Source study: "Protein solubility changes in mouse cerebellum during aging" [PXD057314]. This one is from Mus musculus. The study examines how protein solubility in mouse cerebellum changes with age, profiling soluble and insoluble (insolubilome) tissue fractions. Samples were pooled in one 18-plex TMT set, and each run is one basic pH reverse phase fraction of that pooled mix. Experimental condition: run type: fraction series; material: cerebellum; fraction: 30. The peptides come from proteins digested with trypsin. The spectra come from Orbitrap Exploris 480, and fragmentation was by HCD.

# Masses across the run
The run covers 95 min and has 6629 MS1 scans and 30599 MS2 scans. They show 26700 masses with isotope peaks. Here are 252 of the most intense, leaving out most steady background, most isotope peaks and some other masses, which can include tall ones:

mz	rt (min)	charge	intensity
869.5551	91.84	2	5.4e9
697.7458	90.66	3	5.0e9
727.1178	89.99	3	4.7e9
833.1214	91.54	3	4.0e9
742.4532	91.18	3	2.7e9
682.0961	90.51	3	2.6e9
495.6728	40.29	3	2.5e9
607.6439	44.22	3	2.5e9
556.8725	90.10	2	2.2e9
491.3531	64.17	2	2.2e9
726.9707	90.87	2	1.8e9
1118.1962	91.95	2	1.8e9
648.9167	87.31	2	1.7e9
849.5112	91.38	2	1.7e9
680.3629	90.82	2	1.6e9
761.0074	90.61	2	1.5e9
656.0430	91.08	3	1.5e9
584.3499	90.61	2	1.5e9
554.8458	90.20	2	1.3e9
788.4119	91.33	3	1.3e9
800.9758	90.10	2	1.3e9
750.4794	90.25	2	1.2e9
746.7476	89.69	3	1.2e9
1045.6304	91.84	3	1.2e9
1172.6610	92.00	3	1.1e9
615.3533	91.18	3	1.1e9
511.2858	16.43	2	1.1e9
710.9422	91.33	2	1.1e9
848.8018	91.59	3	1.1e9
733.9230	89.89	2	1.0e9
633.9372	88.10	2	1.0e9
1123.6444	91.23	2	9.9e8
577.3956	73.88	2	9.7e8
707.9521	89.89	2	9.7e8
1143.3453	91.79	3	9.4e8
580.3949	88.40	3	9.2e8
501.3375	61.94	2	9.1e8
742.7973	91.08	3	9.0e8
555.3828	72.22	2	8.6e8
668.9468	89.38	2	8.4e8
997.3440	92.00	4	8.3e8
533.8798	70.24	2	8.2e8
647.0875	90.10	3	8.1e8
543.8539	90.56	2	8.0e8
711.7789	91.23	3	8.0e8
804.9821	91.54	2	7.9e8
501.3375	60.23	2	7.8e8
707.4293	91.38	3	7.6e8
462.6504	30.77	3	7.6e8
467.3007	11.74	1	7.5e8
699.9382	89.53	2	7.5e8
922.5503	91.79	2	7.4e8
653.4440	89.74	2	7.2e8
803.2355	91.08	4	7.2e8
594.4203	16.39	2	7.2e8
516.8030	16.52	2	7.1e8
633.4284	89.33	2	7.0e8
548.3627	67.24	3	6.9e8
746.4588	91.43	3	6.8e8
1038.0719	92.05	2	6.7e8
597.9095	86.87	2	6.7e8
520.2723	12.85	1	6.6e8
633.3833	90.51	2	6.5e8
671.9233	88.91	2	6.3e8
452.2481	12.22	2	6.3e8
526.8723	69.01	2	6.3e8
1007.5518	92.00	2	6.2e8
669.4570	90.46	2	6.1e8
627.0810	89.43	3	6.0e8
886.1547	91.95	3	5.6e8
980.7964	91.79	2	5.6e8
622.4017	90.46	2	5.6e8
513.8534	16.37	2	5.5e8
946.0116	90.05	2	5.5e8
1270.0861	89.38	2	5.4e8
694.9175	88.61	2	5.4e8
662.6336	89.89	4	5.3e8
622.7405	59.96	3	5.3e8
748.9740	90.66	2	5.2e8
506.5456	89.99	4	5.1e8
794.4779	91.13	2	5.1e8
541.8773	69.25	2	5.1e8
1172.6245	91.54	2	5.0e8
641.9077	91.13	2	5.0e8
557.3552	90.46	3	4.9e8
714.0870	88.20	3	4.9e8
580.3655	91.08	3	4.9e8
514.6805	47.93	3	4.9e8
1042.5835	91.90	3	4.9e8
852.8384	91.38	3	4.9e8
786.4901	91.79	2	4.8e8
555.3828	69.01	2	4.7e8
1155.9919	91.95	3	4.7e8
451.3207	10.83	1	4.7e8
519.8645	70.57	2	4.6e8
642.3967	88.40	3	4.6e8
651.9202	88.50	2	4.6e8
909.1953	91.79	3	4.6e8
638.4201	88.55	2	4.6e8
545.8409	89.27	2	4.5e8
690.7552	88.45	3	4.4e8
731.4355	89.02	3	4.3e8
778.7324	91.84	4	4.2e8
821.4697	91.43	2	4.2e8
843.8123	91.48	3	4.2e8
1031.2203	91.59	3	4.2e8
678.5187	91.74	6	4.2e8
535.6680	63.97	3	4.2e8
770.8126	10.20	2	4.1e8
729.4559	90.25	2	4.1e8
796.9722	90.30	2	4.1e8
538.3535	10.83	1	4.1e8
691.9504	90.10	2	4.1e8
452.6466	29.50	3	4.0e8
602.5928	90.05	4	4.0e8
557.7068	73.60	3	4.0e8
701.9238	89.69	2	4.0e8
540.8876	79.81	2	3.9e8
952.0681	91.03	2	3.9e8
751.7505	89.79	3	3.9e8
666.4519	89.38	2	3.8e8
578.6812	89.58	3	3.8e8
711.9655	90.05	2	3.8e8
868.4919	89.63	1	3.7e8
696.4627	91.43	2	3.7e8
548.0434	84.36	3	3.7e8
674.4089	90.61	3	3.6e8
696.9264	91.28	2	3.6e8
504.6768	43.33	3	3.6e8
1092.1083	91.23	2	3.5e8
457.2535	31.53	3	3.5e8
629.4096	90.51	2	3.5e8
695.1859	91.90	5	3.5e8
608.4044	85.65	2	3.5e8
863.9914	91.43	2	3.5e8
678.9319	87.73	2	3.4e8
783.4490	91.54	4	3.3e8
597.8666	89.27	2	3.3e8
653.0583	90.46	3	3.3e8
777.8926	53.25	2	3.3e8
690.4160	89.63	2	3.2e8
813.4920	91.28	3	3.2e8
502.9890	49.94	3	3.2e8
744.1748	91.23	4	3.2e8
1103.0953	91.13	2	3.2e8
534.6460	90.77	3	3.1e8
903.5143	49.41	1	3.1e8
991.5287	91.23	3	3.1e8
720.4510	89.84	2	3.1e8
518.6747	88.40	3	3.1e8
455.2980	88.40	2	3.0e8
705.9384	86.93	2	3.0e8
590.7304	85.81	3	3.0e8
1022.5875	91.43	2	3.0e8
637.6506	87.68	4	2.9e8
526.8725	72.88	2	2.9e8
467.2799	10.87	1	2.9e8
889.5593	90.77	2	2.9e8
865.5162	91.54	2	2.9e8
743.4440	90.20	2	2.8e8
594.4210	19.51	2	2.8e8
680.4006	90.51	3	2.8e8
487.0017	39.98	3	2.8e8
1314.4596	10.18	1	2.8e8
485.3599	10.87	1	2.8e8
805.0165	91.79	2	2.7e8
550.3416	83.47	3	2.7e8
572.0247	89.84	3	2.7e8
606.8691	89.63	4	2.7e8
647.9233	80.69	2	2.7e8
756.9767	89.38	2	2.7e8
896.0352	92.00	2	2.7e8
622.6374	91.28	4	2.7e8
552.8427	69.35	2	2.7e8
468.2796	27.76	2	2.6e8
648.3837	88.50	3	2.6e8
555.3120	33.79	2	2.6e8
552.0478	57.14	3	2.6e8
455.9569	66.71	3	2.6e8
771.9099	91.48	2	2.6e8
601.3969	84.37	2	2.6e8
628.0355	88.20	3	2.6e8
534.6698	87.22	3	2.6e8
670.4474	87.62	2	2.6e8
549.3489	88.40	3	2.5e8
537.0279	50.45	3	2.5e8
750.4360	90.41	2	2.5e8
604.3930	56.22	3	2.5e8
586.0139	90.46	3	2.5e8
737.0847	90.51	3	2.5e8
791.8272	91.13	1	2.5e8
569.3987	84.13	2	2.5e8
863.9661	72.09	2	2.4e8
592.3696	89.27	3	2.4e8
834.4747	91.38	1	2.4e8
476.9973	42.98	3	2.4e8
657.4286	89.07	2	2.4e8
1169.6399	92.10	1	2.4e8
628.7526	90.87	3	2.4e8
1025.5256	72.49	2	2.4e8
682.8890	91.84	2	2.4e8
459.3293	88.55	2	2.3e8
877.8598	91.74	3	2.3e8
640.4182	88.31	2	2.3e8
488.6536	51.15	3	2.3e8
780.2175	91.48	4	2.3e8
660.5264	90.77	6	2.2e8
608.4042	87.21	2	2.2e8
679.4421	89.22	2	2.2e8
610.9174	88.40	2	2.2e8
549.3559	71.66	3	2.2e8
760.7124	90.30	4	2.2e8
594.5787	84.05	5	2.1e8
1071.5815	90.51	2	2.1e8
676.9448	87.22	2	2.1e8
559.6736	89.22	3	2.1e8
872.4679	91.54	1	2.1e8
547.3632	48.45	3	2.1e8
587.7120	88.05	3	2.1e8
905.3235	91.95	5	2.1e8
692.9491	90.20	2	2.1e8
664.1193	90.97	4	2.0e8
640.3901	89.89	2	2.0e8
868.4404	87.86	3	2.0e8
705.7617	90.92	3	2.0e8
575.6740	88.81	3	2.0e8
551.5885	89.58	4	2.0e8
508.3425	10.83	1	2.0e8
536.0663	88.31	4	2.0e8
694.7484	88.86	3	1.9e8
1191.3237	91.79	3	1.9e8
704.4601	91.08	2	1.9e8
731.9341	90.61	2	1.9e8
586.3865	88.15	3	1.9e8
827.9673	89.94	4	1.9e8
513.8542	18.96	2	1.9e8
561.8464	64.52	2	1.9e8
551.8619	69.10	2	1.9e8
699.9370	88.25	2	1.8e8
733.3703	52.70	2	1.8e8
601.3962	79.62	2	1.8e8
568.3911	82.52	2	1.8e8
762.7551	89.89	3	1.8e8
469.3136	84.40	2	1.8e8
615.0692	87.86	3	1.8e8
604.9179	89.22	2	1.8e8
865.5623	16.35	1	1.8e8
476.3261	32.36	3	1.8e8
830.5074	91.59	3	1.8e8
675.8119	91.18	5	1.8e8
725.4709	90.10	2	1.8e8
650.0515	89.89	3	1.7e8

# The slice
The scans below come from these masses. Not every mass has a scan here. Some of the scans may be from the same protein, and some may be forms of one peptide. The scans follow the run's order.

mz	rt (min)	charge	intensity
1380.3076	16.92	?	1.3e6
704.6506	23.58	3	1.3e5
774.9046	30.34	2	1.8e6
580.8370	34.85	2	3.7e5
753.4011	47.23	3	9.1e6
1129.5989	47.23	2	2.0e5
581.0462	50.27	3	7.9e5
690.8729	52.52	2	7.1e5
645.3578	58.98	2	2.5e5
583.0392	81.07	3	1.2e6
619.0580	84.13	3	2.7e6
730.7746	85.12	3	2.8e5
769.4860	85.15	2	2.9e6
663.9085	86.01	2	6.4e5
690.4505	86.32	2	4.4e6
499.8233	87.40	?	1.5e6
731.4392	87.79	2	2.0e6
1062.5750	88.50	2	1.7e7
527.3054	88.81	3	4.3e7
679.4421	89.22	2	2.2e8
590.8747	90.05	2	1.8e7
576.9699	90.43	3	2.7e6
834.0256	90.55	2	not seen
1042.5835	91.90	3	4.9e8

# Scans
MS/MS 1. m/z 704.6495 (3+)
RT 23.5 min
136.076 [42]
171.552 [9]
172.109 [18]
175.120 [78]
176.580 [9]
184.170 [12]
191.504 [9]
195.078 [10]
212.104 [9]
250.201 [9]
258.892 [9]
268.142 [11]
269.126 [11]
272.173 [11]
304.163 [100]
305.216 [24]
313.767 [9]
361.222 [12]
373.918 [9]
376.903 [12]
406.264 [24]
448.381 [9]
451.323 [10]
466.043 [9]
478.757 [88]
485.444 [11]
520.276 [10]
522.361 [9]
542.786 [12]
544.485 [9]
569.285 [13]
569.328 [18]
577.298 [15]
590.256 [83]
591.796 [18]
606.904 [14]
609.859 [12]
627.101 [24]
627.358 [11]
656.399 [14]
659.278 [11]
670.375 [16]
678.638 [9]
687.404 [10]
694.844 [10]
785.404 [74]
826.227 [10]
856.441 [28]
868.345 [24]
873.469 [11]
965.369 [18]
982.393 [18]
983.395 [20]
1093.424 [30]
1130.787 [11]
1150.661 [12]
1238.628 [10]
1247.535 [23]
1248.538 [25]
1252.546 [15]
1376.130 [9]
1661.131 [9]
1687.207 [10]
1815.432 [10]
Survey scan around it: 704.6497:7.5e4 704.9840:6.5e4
Identified fragments:
  175.120 y1 +R
  304.163 y2 +E
  590.256 y5 +GND
  406.264 b1 +[TMTpro]-T
  569.328 b2 +Y
  670.375 b3 +T
  785.404 b4 +D
  856.441 b5 +A
  136.076 imm(Y)
  305.216 tag ion
Putative peptide: [TMTpro]-TYTDAM[Oxidation]QNYNGNDER
Reliability: firm
From: Tetraspanin-7 (Tspan7, Q62283)

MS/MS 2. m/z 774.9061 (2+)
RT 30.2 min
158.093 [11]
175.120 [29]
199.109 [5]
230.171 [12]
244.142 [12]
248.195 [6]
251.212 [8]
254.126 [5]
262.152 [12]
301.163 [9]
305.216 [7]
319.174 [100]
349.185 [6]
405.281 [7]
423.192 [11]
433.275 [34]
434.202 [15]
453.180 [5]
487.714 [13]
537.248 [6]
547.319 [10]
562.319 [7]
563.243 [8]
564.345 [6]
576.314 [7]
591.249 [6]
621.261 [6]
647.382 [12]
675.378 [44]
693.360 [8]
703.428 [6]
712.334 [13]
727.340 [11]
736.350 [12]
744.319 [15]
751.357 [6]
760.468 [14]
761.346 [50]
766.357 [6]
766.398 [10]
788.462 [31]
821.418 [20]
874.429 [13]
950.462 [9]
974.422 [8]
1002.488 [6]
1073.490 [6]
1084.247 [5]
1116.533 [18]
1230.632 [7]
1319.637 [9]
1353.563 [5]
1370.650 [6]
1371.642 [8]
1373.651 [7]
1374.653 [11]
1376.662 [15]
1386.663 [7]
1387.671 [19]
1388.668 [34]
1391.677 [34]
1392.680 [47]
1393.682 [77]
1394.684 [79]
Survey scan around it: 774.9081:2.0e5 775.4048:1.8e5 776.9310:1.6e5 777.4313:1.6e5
Identified fragments:
  175.120 y1 +R
  262.152 y2 +S
  319.174 y3 +G
  434.202 y4 +D
  563.243 y5 +E
  761.346 y7 +PT
  874.429 y8 +I
  1002.488 y9 +Q
  1116.533 y10 +N
  433.275 b1 +[TMTpro]-Q
  547.319 b2 +N
  675.378 b3 +Q
  788.462 b4 +I
  1230.632 b8
  158.093 y1-NH3
  244.142 y2-H2O
  301.163 y3-H2O
  744.319 y7-NH3
  405.281 a1
  647.382 a3
  760.468 a4
  766.398 precursor-NH3++
  199.109 internal-PT
  305.216 tag ion
Putative peptide: [TMTpro]-QNQIPTEDGSR
Reliability: firm
From: Actin-histidine N-methyltransferase (Setd3, Q91WC0)

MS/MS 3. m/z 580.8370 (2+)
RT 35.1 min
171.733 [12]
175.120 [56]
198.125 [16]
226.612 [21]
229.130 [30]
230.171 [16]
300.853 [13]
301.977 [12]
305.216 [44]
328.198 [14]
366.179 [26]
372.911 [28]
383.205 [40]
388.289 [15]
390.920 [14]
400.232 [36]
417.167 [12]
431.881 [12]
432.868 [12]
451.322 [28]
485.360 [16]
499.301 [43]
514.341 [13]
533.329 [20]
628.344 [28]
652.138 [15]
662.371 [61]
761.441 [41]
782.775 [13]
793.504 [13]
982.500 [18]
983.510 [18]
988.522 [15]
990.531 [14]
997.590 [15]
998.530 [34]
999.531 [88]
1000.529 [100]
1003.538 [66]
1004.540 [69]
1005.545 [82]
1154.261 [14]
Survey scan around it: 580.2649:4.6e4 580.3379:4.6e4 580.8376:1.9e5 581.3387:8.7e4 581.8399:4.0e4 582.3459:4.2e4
Identified fragments:
  175.120 y1 +R
  400.232 y3 +PQ
  499.301 y4 +V
  628.344 y5 +E
  533.329 b2 +[TMTpro]-VE
  662.371 b3 +E
  761.441 b4 +V
  383.205 y3-NH3
  305.216 tag ion
Putative peptide: [TMTpro]-VEEVPQR
Reliability: good
From: Ankyrin repeat domain-containing protein 11 (Ankrd11, E9Q4F7)

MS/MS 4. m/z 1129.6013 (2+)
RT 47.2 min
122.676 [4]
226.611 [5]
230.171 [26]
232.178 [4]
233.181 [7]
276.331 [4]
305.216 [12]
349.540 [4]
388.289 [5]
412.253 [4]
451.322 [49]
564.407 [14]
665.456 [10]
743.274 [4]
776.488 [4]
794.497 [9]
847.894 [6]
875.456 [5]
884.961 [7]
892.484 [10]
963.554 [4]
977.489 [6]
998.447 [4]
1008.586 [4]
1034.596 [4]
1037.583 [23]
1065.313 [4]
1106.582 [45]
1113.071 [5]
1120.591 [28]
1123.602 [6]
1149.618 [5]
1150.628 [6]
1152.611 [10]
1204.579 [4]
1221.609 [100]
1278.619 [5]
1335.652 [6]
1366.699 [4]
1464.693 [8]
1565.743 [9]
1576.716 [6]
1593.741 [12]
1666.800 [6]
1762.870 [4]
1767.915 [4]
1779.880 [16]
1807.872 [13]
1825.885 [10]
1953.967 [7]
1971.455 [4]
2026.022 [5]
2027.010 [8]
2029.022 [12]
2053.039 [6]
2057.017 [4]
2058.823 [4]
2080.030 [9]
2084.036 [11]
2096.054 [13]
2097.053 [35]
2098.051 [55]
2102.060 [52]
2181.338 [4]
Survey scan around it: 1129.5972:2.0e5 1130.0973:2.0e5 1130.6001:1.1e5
Identified fragments:
  451.322 y1 +K[TMTpro]
  564.407 y2 +I
  665.456 y3 +T
  794.497 y4 +E
  1037.583 y6 +NE
  1152.611 y7 +D
  1366.699 y9 +VD
  1767.915 y13
  892.484 b6
  1106.582 b8 +VD
  1221.609 b9 +D
  1335.652 b10 +N
  1464.693 b11 +E
  1593.741 b12 +E
  847.894 b13++ +T
  1807.872 b14 +I
  776.488 y4-H2O
  875.456 b6-NH3
  1204.579 b9-NH3
  1576.716 b12-NH3
  1565.743 a12
  1779.880 a14
  1120.591 precursor-H2O++
  305.216 tag ion
Putative peptide: [TMTpro]-GETSGRVDDNEETIK[TMTpro]
Reliability: firm
From: Adenylate kinase isoenzyme 1 (Ak1, Q9R0Y5)

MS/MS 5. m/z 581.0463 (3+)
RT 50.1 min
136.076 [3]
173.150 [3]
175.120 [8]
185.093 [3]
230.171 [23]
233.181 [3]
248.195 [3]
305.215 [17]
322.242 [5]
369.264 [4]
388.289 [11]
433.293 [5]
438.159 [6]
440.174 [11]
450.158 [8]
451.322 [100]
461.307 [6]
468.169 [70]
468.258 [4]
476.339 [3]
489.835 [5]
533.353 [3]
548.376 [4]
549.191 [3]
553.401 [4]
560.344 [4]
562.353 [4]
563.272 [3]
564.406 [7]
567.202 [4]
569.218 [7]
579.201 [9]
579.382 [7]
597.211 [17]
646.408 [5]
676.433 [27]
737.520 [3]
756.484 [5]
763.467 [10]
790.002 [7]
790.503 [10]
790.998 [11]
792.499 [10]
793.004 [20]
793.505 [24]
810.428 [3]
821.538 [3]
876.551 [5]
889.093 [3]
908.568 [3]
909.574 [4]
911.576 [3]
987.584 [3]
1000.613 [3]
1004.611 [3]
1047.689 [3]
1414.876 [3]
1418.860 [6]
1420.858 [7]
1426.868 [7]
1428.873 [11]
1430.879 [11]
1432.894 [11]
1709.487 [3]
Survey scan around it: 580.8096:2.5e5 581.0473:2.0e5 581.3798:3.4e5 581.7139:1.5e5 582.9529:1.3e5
Identified fragments:
  451.322 y1 +K[TMTpro]
  579.382 y2 +Q
  676.433 y3 +P
  763.467 y4 +S
  876.551 y5 +L
  1004.611 y6 +Q
  737.520 b1 +[TMTpro]-K[TMTpro]
  369.264 b1++
  433.293 b2++ +Q
  489.835 b3++ +L
  533.353 b4++ +S
  562.353 y2-NH3
  987.584 y6-NH3
  1047.689 b4-H2O
  305.215 tag ion
Putative peptide: [TMTpro]-K[TMTpro]QLSPQK[TMTpro]
Reliability: firm
From: Integrin beta-2 (Itgb2, P11835)

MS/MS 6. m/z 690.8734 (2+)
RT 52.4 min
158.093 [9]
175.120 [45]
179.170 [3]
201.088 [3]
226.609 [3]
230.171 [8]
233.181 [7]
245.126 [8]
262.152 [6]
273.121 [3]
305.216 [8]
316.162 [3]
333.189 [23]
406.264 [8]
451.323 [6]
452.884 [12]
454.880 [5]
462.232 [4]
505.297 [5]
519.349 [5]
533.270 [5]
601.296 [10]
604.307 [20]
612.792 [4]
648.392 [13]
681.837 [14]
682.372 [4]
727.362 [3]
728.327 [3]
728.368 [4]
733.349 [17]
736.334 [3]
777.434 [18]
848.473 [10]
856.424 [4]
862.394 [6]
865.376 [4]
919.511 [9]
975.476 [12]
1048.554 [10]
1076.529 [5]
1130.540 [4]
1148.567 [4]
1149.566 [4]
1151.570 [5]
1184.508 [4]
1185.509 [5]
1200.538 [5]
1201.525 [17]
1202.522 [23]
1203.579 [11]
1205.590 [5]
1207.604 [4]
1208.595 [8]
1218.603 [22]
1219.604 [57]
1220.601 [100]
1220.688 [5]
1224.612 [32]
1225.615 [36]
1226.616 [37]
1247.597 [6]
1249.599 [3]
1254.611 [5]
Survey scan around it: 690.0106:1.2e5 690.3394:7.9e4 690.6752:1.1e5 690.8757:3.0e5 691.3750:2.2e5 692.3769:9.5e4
Identified fragments:
  175.120 y1 +R
  262.152 y2 +S
  333.189 y3 +A
  462.232 y4 +E
  533.270 y5 +A
  604.307 y6 +A
  733.349 y7 +E
  862.394 y8 +E
  975.476 y9 +L
  406.264 b1 +[TMTpro]-T
  519.349 b2 +L
  648.392 b3 +E
  777.434 b4 +E
  848.473 b5 +A
  919.511 b6 +A
  1048.554 b7 +E
  158.093 y1-NH3
  245.126 y2-NH3
  316.162 y3-NH3
  305.216 tag ion
Putative peptide: [TMTpro]-TLEEAAEASR
Reliability: firm
From: Probable splicing factor YJU2B (Yju2b, Q9D516)

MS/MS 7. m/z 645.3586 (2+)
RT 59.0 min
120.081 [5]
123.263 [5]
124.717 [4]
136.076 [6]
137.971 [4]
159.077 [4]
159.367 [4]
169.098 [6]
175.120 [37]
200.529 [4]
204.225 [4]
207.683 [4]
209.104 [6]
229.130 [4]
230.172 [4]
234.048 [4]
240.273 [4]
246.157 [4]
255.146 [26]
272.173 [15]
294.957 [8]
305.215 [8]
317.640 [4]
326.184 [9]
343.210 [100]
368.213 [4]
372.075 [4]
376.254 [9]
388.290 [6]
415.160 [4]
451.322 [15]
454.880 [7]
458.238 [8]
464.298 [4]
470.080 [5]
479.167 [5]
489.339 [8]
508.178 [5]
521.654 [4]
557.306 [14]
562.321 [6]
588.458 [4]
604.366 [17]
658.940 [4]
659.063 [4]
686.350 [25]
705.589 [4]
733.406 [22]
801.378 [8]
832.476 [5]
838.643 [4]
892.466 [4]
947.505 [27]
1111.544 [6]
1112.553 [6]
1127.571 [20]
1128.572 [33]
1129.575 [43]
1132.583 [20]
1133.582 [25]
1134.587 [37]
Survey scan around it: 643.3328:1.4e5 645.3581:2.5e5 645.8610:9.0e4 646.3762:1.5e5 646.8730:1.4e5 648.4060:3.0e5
Identified fragments:
  175.120 y1 +R
  272.173 y2 +P
  343.210 y3 +A
  458.238 y4 +D
  557.306 y5 +V
  686.350 y6 +E
  801.378 y7 +D
  376.254 b1 +[TMTpro]-A
  489.339 b2 +L
  604.366 b3 +D
  733.406 b4 +E
  832.476 b5 +V
  947.505 b6 +D
  255.146 y2-NH3
  326.184 y3-NH3
  169.098 internal-AP
  305.215 tag ion
Putative peptide: [TMTpro]-ALDEVDAPR
Reliability: firm
From: Protocadherin alpha 2 (Pcdha2, Q91Y17)

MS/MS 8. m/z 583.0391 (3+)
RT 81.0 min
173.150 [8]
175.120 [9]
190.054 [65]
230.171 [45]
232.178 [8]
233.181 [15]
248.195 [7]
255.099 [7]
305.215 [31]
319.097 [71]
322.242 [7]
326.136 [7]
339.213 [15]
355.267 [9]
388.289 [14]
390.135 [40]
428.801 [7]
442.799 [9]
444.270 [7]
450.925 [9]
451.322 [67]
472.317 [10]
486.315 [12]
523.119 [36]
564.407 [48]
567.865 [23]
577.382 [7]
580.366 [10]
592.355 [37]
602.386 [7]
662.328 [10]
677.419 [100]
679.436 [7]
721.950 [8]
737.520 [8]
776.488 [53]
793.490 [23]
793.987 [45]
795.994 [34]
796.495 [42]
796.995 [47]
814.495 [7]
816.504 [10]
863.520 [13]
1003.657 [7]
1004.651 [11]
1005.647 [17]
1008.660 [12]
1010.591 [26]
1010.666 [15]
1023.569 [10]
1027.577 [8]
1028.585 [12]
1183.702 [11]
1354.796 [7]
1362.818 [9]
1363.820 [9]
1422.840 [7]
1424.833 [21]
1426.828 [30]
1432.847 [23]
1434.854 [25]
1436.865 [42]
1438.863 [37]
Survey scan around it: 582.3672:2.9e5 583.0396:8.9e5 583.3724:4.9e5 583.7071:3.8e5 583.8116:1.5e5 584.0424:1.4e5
Identified fragments:
  451.322 y1 +K[TMTpro]
  564.407 y2 +L
  679.436 y3 +D
  776.488 y4 +P
  863.520 y5 +S
  1010.591 y6 +F
  737.520 b1 +[TMTpro]-K[TMTpro]
  442.799 b2++ +F
  486.315 b3++ +S
  1183.702 b5 +PD
  592.355 b5++
  305.215 tag ion
Putative peptide: [TMTpro]-K[TMTpro]FSPDLK[TMTpro]
Reliability: firm
From: Microprocessor complex subunit DGCR8 (Dgcr8, Q9EQM6)

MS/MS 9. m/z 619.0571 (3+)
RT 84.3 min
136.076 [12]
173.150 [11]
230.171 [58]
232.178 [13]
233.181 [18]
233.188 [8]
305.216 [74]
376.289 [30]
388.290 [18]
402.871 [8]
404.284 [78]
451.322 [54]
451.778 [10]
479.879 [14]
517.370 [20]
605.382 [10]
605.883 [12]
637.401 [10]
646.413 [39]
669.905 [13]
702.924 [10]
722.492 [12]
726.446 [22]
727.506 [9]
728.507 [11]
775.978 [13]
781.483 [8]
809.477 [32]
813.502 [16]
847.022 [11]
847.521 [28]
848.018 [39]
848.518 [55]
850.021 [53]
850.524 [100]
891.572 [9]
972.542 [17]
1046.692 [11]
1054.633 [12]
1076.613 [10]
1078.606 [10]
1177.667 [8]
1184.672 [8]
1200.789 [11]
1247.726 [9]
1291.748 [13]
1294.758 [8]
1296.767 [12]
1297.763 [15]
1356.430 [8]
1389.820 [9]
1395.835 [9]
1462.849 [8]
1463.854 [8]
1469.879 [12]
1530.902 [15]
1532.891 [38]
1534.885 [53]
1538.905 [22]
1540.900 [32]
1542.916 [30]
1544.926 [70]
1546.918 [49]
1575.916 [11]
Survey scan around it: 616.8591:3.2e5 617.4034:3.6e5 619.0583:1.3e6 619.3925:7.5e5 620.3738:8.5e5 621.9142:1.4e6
Identified fragments:
  451.322 y1 +K[TMTpro]
  1046.692 y3 +YK[TMTpro]
  605.382 y4++ +Y
  669.905 y5++ +E
  726.446 y6++ +I
  404.284 b1 +[TMTpro]-V
  517.370 b2 +I
  646.413 b3 +E
  809.477 b4 +Y
  972.542 b5 +Y
  702.924 b6++ +K[TMTpro]
  376.289 a1
  781.483 a4
  136.076 imm(Y)
  305.216 tag ion
  605.883 y4++ M+1
Putative peptide: [TMTpro]-VIEYYK[TMTpro]K[TMTpro]
Reliability: firm
From: FERM domain-containing protein 4A (Frmd4a, Q8BIE6)

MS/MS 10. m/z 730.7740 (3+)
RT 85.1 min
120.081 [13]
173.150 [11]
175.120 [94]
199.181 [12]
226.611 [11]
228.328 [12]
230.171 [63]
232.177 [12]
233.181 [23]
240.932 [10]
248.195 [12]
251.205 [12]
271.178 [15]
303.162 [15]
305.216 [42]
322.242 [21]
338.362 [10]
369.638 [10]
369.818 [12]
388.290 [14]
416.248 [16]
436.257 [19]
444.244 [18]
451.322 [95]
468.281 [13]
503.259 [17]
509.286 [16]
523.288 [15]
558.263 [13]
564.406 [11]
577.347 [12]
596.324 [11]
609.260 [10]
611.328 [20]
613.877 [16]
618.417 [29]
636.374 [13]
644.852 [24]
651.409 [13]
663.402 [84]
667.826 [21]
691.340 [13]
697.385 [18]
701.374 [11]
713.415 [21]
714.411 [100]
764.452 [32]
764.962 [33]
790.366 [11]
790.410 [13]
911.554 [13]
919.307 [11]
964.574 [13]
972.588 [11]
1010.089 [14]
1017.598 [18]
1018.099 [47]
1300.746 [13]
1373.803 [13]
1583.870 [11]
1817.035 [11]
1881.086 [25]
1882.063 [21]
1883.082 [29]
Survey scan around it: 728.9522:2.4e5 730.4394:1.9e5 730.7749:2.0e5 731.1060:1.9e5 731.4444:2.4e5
Identified fragments:
  451.322 y1 +K[TMTpro]
  663.402 y3 +PD
  764.452 y4 +T
  964.574 y6 +TV
  436.257 b1 +[TMTpro]-M
  523.288 b2 +S
  636.374 b3 +L
  613.877 b6++ +K[TMTpro]GT
  305.216 tag ion
Putative peptide: [TMTpro]-MSLK[TMTpro]GTTVTPDK[TMTpro]
Reliability: firm
From: Proteasomal ubiquitin receptor ADRM1 (Adrm1, Q9JKV1)

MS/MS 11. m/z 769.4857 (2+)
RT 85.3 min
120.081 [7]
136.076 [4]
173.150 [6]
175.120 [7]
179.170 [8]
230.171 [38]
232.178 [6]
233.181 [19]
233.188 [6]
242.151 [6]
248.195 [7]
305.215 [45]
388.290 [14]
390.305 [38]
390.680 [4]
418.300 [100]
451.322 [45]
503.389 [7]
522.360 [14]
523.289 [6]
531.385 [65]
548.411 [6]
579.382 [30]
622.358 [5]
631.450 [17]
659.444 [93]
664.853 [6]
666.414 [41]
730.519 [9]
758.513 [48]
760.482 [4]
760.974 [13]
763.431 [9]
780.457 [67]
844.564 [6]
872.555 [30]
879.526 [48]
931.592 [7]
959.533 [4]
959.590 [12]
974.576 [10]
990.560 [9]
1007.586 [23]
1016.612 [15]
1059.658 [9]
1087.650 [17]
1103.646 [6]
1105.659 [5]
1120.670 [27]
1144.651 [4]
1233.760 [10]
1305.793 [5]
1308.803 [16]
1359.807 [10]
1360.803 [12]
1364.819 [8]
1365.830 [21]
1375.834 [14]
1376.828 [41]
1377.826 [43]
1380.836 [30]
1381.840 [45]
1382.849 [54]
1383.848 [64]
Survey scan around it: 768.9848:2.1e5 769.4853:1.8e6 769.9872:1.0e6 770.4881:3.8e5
Identified fragments:
  451.322 y1 +K[TMTpro]
  522.360 y2 +A
  579.382 y3 +G
  666.414 y4 +S
  780.457 y5 +N
  879.526 y6 +V
  1007.586 y7 +Q
  1120.670 y8 +L
  418.300 b1 +[TMTpro]-L
  531.385 b2 +L
  659.444 b3 +Q
  758.513 b4 +V
  872.555 b5 +N
  959.590 b6 +S
  1016.612 b7 +G
  1087.650 b8 +A
  763.431 y5-NH3
  990.560 y7-NH3
  1103.646 y8-NH3
  390.305 a1
  503.389 a2
  631.450 a3
  730.519 a4
  844.564 a5
  931.592 a6
  1059.658 a8
  760.482 precursor-H2O++
  760.974 precursor-NH3++
  242.151 internal-LQ
  305.215 tag ion
Putative peptide: [TMTpro]-LLQVNSGAK[TMTpro]
Reliability: firm
From: Echinoderm microtubule-associated protein-like 6 (Eml6, Q5SQM0)

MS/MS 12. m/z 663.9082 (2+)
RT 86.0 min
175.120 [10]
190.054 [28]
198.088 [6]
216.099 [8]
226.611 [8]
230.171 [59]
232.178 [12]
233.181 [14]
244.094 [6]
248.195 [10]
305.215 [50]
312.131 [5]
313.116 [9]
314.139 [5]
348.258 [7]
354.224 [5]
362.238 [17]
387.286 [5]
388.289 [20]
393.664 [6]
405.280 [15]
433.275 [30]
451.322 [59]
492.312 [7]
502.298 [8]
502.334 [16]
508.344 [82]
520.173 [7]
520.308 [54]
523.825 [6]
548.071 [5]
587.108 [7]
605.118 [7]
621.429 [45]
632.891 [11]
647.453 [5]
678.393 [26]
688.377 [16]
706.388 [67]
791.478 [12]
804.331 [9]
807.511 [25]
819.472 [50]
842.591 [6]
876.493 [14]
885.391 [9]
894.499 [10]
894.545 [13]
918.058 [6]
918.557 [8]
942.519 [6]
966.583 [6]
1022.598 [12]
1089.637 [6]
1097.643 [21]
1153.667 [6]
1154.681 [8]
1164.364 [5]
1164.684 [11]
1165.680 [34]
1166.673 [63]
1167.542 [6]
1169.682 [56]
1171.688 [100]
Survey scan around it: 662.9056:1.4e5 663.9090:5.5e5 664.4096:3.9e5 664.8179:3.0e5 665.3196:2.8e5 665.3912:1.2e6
Identified fragments:
  451.322 y1 +K[TMTpro]
  508.344 y2 +G
  621.429 y3 +L
  807.511 y4 +W
  894.545 y5 +S
  362.238 b1 +[TMTpro]-G
  433.275 b2 +A
  520.308 b3 +S
  706.388 b4 +W
  819.472 b5 +L
  876.493 b6 +G
  502.298 b3-H2O
  688.377 b4-H2O
  405.280 a2
  492.312 a3
  678.393 a4
  791.478 a5
  305.215 tag ion
Putative peptide: [TMTpro]-GASWLGK[TMTpro]
Reliability: firm
From: E3 ubiquitin-protein ligase RNF146 (Rnf146, Q9CZW6)

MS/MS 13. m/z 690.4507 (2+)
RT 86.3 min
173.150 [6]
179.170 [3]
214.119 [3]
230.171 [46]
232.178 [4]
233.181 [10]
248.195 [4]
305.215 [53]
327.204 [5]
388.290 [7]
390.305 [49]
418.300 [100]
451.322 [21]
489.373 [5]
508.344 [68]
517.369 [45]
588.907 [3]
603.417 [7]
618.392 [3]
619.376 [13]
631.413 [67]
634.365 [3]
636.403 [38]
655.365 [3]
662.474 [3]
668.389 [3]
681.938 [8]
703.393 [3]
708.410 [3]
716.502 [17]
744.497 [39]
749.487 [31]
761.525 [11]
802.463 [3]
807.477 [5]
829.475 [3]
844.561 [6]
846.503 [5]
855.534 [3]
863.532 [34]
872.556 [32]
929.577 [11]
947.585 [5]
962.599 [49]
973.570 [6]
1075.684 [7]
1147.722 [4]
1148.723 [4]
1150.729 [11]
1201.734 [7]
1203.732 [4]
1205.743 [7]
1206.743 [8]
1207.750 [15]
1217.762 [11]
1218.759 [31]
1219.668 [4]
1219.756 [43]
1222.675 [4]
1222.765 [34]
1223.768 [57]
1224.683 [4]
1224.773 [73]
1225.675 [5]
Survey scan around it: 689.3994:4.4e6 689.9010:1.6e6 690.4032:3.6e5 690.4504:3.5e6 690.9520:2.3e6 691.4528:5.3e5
Identified fragments:
  451.322 y1 +K[TMTpro]
  508.344 y2 +G
  636.403 y3 +Q
  749.487 y4 +L
  863.532 y5 +N
  962.599 y6 +V
  418.300 b1 +[TMTpro]-I
  517.369 b2 +V
  631.413 b3 +N
  744.497 b4 +L
  872.556 b5 +Q
  929.577 b6 +G
  618.392 y3-H2O
  619.376 y3-NH3
  846.503 y5-NH3
  855.534 b5-NH3
  390.305 a1
  489.373 a2
  603.417 a3
  716.502 a4
  844.561 a5
  681.938 precursor-NH3++
  214.119 internal-VN
  327.204 internal-VNL
  305.215 tag ion
Putative peptide: [TMTpro]-IVNLQGK[TMTpro]
Reliability: firm
From: Mitogen-activated protein kinase kinase kinase kinase 5 (Map4k5, Q8BPM2)

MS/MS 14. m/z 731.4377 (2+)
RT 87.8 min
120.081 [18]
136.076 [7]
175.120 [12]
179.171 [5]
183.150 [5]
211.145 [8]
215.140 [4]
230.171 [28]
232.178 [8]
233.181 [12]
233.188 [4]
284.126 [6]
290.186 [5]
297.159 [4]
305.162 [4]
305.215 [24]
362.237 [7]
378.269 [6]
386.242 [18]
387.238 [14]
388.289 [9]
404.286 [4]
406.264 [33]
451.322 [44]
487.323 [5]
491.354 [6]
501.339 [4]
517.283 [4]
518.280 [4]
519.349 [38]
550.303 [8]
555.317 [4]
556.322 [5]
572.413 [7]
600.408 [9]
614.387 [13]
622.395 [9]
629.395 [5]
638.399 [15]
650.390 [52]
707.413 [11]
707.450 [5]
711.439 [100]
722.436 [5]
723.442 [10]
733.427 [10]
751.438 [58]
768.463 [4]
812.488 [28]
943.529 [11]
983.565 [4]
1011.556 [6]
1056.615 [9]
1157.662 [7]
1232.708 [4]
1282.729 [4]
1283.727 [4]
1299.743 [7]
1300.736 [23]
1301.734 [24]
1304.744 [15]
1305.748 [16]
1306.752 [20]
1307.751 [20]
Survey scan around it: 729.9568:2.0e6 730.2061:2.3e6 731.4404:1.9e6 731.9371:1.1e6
Identified fragments:
  451.322 y1 +K[TMTpro]
  614.387 y2 +Y
  711.439 y3 +P
  812.488 y4 +T
  943.529 y5 +M
  1056.615 y6 +L
  406.264 b1 +[TMTpro]-T
  519.349 b2 +L
  650.390 b3 +M
  751.438 b4 +T
  1011.556 b6 +PY
  501.339 b2-H2O
  733.427 b4-H2O
  378.269 a1
  491.354 a2
  622.395 a3
  723.442 a4
  983.565 a6
  722.436 precursor-H2O++
  136.076 imm(Y)
  305.215 tag ion
Putative peptide: [TMTpro]-TLMTPYK[TMTpro]
Reliability: firm
From: NMDA receptor synaptonuclear signaling and neuronal migration factor (Nsmf, Q99NF2)

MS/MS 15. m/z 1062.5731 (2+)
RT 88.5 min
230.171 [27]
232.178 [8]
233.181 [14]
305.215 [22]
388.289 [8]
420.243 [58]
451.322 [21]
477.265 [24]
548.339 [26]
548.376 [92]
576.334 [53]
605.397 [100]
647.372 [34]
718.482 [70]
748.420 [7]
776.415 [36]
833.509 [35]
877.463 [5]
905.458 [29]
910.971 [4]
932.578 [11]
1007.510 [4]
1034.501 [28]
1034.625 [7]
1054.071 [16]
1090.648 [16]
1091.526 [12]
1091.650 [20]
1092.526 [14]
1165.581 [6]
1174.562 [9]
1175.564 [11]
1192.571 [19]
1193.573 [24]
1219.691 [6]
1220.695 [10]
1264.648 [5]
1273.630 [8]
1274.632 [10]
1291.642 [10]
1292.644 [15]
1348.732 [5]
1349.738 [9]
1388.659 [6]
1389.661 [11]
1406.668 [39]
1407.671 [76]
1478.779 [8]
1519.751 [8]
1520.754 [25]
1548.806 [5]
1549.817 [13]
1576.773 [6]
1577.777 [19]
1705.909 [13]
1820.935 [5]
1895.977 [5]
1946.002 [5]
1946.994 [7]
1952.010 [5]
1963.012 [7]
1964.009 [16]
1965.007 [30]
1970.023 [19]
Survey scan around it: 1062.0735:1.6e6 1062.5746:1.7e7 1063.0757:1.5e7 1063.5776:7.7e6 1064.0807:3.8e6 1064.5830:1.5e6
Identified fragments:
  451.322 y1 +K[TMTpro]
  548.376 y2 +P
  605.397 y3 +G
  718.482 y4 +L
  833.509 y5 +D
  932.578 y6 +V
  1090.648 y8 +GT
  1219.691 y9 +E
  1348.732 y10 +E
  1548.806 y12 +AE
  420.243 b1 +[TMTpro]-D
  477.265 b2 +G
  576.334 b3 +V
  647.372 b4 +A
  776.415 b5 +E
  905.458 b6 +E
  1034.501 b7 +E
  1091.526 b8 +G
  1192.571 b9 +T
  1291.642 b10 +V
  1406.668 b11 +D
  1519.751 b12 +L
  1576.773 b13 +G
  1174.562 b9-H2O
  1273.630 b10-H2O
  1388.659 b11-H2O
  548.339 a3
  748.420 a5
  877.463 a6
  1054.071 precursor-NH3++
  305.215 tag ion
  1091.650 y8 M+1
  1092.526 b8 M+1
  1175.564 b9-H2O M+1
  1193.573 b9 M+1
  1274.632 b10-H2O M+1
  1292.644 b10 M+1
Putative peptide: [TMTpro]-DGVAEEEGTVDLGPK[TMTpro]
Reliability: firm
From: Liprin-alpha 4 (Ppfia4, B8QI36)

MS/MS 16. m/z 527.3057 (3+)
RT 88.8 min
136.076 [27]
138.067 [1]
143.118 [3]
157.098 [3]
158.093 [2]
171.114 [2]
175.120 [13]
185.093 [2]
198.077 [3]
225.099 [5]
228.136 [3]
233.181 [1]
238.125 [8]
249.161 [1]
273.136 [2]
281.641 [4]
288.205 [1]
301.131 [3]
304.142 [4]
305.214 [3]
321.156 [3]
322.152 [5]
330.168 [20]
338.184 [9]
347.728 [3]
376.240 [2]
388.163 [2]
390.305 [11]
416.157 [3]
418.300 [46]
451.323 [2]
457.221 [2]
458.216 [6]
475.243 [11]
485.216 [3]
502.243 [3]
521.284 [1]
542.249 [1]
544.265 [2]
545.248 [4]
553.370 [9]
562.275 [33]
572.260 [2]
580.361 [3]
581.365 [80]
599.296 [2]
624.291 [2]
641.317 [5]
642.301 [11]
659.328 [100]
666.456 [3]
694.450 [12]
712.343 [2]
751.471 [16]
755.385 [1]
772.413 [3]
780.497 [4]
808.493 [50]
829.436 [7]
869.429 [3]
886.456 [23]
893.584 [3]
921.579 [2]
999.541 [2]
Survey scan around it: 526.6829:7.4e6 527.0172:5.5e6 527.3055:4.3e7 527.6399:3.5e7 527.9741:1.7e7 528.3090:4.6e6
Identified fragments:
  175.120 y1 +R
  338.184 y2 +Y
  475.243 y3 +H
  238.125 y3++
  562.275 y4 +S
  281.641 y4++
  659.328 y5 +P
  330.168 y5++
  772.413 y6 +L
  829.436 y7 +G
  886.456 y8 +G
  999.541 y9 +L
  418.300 b1 +[TMTpro]-L
  581.365 b2 +Y
  694.450 b3 +L
  751.471 b4 +G
  808.493 b5 +G
  921.579 b6 +L
  158.093 y1-NH3
  321.156 y2-NH3
  458.216 y3-NH3
  544.265 y4-H2O
  545.248 y4-NH3
  641.317 y5-H2O
  642.301 y5-NH3
  755.385 y6-NH3
  869.429 y8-NH3
  390.305 a1
  553.370 a2
  666.456 a3
  780.497 a5
  893.584 a6
  143.118 internal-LG-CO
  157.098 internal-PS-CO
  171.114 internal-LG
  185.093 internal-PS
  225.099 internal-SH
  228.136 internal-LGG
  273.136 internal-HY-CO
  301.131 internal-HY
  304.142 internal-PSH-H2O
  322.152 internal-PSH
  388.163 internal-SHY
  485.216 internal-PSHY
  136.076 imm(Y)
  305.214 tag ion
Putative peptide: [TMTpro]-LYLGGLPSHYR
Reliability: firm
From: Laminin subunit alpha-1 (Lama1, P19137)

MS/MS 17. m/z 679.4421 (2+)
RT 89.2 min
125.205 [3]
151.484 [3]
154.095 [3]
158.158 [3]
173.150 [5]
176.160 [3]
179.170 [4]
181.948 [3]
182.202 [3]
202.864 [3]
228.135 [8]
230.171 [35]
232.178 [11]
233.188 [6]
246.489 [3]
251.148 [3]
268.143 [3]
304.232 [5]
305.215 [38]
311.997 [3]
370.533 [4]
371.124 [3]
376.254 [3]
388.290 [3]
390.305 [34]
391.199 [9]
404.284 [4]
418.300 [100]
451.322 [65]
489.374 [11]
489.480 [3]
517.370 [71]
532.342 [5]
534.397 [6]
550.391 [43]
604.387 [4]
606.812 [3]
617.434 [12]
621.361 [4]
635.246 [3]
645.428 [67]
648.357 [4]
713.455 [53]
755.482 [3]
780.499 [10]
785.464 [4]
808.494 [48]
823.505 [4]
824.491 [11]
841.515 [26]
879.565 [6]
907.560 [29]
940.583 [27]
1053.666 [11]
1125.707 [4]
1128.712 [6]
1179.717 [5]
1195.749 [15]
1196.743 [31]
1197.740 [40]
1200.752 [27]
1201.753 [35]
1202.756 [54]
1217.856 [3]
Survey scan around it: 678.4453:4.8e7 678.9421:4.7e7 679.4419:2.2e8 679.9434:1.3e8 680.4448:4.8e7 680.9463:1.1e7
Identified fragments:
  451.322 y1 +K[TMTpro]
  550.391 y2 +V
  841.515 y5 +SGF
  404.284 b1 +[TMTpro]-V
  517.370 b2 +I
  808.494 b5 +SGF
  907.560 b6 +V
  823.505 y5-H2O
  824.491 y5-NH3
  489.374 a2
  780.499 a5
  879.565 a6
  391.199 internal-SGFV
  305.215 tag ion
Putative peptide: [TMTpro]-VISGFVK[TMTpro]
Reliability: fair
Other possibilities: [TMTpro]-LVSGVFK[TMTpro] (speculative)
From: Nucleolar complex protein 3 homolog (Noc3l, Q8VI84), if the peptide is right

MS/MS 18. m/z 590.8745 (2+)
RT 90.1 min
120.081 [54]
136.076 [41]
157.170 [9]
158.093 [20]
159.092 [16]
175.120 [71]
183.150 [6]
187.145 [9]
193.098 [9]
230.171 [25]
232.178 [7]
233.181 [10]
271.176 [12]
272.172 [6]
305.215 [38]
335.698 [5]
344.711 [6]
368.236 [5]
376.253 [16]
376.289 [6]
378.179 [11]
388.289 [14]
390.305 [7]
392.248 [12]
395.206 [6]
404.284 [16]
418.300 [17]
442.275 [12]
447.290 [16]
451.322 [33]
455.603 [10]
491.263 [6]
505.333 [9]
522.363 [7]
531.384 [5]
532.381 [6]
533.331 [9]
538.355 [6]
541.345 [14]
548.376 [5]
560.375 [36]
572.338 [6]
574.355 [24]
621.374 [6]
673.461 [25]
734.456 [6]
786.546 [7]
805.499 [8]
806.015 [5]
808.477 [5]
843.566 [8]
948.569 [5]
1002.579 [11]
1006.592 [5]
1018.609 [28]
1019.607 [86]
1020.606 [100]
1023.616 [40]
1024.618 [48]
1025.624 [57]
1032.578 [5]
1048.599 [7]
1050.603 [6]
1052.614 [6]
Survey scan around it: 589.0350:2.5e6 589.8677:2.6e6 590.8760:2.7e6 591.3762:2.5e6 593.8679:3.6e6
Identified fragments:
  175.120 y1 +R
  395.206 y3 +GY
  621.374 y5 +IL
  734.456 y6 +I
  805.499 y7 +A
  376.253 b1 +[TMTpro]-A
  447.290 b2 +A
  560.375 b3 +I
  673.461 b4 +I
  786.546 b5 +L
  843.566 b6 +G
  158.093 y1-NH3
  378.179 y3-NH3
  491.263 y4-NH3
  532.381 a3
  136.076 imm(Y)
  305.215 tag ion
Putative peptide: [TMTpro]-AAIILGYR
Reliability: firm
From: UPF0606 protein KIAA1549 (Kiaa1549, Q68FD9)

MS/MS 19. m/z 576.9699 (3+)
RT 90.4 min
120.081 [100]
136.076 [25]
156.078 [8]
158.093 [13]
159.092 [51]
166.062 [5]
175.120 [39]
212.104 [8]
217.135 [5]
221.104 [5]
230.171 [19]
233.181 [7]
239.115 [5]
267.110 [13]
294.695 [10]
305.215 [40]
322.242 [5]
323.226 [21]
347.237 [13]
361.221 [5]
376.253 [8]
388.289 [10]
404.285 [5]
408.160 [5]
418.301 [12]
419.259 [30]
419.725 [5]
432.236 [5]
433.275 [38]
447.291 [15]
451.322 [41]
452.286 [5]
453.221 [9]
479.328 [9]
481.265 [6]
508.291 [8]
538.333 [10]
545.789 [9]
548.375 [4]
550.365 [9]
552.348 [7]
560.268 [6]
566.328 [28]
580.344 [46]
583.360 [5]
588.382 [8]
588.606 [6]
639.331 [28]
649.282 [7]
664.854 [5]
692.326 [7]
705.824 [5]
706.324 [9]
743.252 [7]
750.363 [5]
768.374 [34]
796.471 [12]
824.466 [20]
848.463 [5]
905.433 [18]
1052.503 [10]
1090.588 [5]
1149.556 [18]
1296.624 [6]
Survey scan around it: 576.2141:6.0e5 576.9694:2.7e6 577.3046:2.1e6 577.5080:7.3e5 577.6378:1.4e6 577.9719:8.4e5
Identified fragments:
  175.120 y1 +R
  361.221 y3 +VS
  508.291 y4 +F
  639.331 y5 +M
  768.374 y6 +E
  905.433 y7 +H
  453.221 y7++
  1052.503 y8 +F
  1149.556 y9 +P
  1296.624 y10 +F
  433.275 b1 +[TMTpro]-Q
  580.344 b2 +F
  824.466 b4 +PF
  481.265 b5++ +H
  545.789 b6++ +E
  158.093 y1-NH3
  750.363 y6-H2O
  552.348 a2
  796.471 a4
  239.115 internal-HE-CO
  267.110 internal-HE
  408.160 internal-EMF
  120.081 imm(F)
  305.215 tag ion
Putative peptide: [TMTpro]-QFPFHEMFVSR
Reliability: firm
From: TBC1 domain family member 10A (Tbc1d10a, P58802)

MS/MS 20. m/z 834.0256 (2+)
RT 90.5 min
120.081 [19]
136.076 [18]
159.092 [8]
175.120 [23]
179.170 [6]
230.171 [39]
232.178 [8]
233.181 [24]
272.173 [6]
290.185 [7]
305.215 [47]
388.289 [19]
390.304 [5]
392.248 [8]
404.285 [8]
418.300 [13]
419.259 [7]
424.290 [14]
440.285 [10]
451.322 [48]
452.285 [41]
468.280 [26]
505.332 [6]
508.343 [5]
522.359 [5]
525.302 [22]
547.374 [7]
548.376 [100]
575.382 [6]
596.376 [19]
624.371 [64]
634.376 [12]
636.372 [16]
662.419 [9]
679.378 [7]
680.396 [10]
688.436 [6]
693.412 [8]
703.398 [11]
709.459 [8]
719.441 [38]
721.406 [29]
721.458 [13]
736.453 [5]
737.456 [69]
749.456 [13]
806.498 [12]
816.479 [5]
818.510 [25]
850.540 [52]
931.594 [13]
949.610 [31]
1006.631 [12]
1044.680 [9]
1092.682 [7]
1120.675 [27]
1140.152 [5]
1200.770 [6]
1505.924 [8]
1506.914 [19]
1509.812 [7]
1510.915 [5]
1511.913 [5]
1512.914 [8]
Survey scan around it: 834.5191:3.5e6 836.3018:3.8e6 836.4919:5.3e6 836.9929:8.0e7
Identified fragments:
  451.322 y1 +K[TMTpro]
  522.359 y2 +A
  419.259 b1 +[TMTpro]-N
  688.436 b4 +GVL
  505.332 y2-NH3
  305.215 tag ion
Putative peptide: [TMTpro]-NGVLLGISSAK[TMTpro]
Reliability: good
From: Laminin subunit alpha-1 (Lama1, P19137)

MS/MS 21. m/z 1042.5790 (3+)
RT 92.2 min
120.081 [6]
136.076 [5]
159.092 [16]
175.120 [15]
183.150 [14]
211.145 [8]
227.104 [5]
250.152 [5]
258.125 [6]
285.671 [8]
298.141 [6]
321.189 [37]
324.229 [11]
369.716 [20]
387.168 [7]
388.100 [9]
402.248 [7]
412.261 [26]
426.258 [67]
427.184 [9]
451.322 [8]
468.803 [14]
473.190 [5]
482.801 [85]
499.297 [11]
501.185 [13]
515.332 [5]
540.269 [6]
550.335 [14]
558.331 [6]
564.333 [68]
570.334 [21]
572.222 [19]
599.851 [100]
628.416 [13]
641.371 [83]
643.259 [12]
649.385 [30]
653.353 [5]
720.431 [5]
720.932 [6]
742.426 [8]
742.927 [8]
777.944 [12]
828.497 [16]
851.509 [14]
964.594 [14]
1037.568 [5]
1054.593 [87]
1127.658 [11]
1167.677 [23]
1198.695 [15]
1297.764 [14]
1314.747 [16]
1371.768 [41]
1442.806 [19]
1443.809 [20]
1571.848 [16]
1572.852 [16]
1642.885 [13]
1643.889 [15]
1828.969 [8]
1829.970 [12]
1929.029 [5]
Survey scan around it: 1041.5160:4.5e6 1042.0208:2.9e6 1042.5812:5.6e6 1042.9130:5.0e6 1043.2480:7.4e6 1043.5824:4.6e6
Identified fragments:
  175.120 y1 +R
  402.248 y3 +NL
  515.332 y4 +L
  628.416 y5 +L
  828.497 y7 +AE
  1054.593 y9 +PE
  1167.677 y10 +L
  1314.747 y11 +F
  1371.768 y12 +G
  1442.806 y13 +A
  1571.848 y14 +E
  1642.885 y15 +A
  1828.969 y16 +W
  499.297 b2 +[TMTpro]-GH
  250.152 b2++
  570.334 b3 +A
  285.671 b3++
  641.371 b4 +A
  321.189 b4++
  369.716 b5++ +P
  851.509 b6 +I
  426.258 b6++
  964.594 b7 +L
  482.801 b7++
  1127.658 b8 +Y
  564.333 b8++
  1198.695 b9 +A
  599.851 b9++
  1297.764 b10 +V
  649.385 b10++
  742.426 b11++ +W
  777.944 b12++ +A
  1037.568 y9-NH3
  183.150 internal-PI-CO
  211.145 internal-PI
  227.104 internal-PE
  258.125 internal-WA
  298.141 internal-PEA
  324.229 internal-PIL
  387.168 internal-WAE
  427.184 internal-PEAE
  540.269 internal-PEAEL
  558.331 internal-PILYA
  653.353 internal-PEAELL
  120.081 imm(F)
  136.076 imm(Y)
  159.092 imm(W)
  742.927 b11++ M+1
  1443.809 y13 M+1
  1572.852 y14 M+1
  1643.889 y15 M+1
  1829.970 y16 M+1
Putative peptide: [TMTpro]-GHAAPILYAVWAEAGFLPEAELLNLR
Reliability: firm
From: Transketolase (Tkt, P40142)

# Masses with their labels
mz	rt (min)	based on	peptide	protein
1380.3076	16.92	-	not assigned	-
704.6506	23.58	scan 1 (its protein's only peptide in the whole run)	[TMTpro]-TYTDAM[Oxidation]QNYNGNDER	Tspan7 (rests on one peptide)
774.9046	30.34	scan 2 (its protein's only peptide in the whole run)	[TMTpro]-QNQIPTEDGSR	Setd3 (rests on one peptide)
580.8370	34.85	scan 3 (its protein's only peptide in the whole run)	[TMTpro]-VEEVPQR	Ankrd11 (rests on one peptide)
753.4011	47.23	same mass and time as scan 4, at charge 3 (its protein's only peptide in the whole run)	[TMTpro]-GETSGRVDDNEETIK[TMTpro]	Ak1 (rests on one peptide)
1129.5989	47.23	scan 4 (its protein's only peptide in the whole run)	[TMTpro]-GETSGRVDDNEETIK[TMTpro]	Ak1 (rests on one peptide)
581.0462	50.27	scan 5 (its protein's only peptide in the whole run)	[TMTpro]-K[TMTpro]QLSPQK[TMTpro]	Itgb2 (rests on one peptide)
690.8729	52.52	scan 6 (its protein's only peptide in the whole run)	[TMTpro]-TLEEAAEASR	Yju2b (rests on one peptide)
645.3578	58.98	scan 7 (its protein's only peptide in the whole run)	[TMTpro]-ALDEVDAPR	Pcdha2 (rests on one peptide)
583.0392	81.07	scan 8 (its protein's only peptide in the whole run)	[TMTpro]-K[TMTpro]FSPDLK[TMTpro]	Dgcr8 (rests on one peptide)
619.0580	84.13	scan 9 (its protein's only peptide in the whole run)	[TMTpro]-VIEYYK[TMTpro]K[TMTpro]	Frmd4a (rests on one peptide)
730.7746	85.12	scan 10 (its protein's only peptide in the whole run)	[TMTpro]-MSLK[TMTpro]GTTVTPDK[TMTpro]	Adrm1 (rests on one peptide)
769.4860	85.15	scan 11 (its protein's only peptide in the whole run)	[TMTpro]-LLQVNSGAK[TMTpro]	Eml6 (rests on one peptide)
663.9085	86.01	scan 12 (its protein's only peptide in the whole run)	[TMTpro]-GASWLGK[TMTpro]	Rnf146 (rests on one peptide)
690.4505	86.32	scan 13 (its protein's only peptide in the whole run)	[TMTpro]-IVNLQGK[TMTpro]	Map4k5 (rests on one peptide)
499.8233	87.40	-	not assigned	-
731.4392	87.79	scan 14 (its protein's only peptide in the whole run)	[TMTpro]-TLMTPYK[TMTpro]	Nsmf (rests on one peptide)
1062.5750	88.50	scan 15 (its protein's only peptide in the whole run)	[TMTpro]-DGVAEEEGTVDLGPK[TMTpro]	Ppfia4 (rests on one peptide)
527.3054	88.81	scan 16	[TMTpro]-LYLGGLPSHYR	Lama1
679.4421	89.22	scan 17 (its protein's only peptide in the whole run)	[TMTpro]-VISGFVK[TMTpro] (uncertain)	Noc3l, if the peptide is right (rests on one peptide)
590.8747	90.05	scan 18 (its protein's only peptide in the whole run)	[TMTpro]-AAIILGYR	Kiaa1549 (rests on one peptide)
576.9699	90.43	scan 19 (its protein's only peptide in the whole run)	[TMTpro]-QFPFHEMFVSR	Tbc1d10a (rests on one peptide)
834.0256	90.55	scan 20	[TMTpro]-NGVLLGISSAK[TMTpro]	Lama1
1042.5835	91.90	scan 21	[TMTpro]-GHAAPILYAVWAEAGFLPEAELLNLR	Tkt

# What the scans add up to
- Scans 16 and 20: 2 peptides of Laminin subunit alpha-1 (Lama1, P19137). These scans cover residues 2844-2854 and 2934-2944 of its 3083 residues.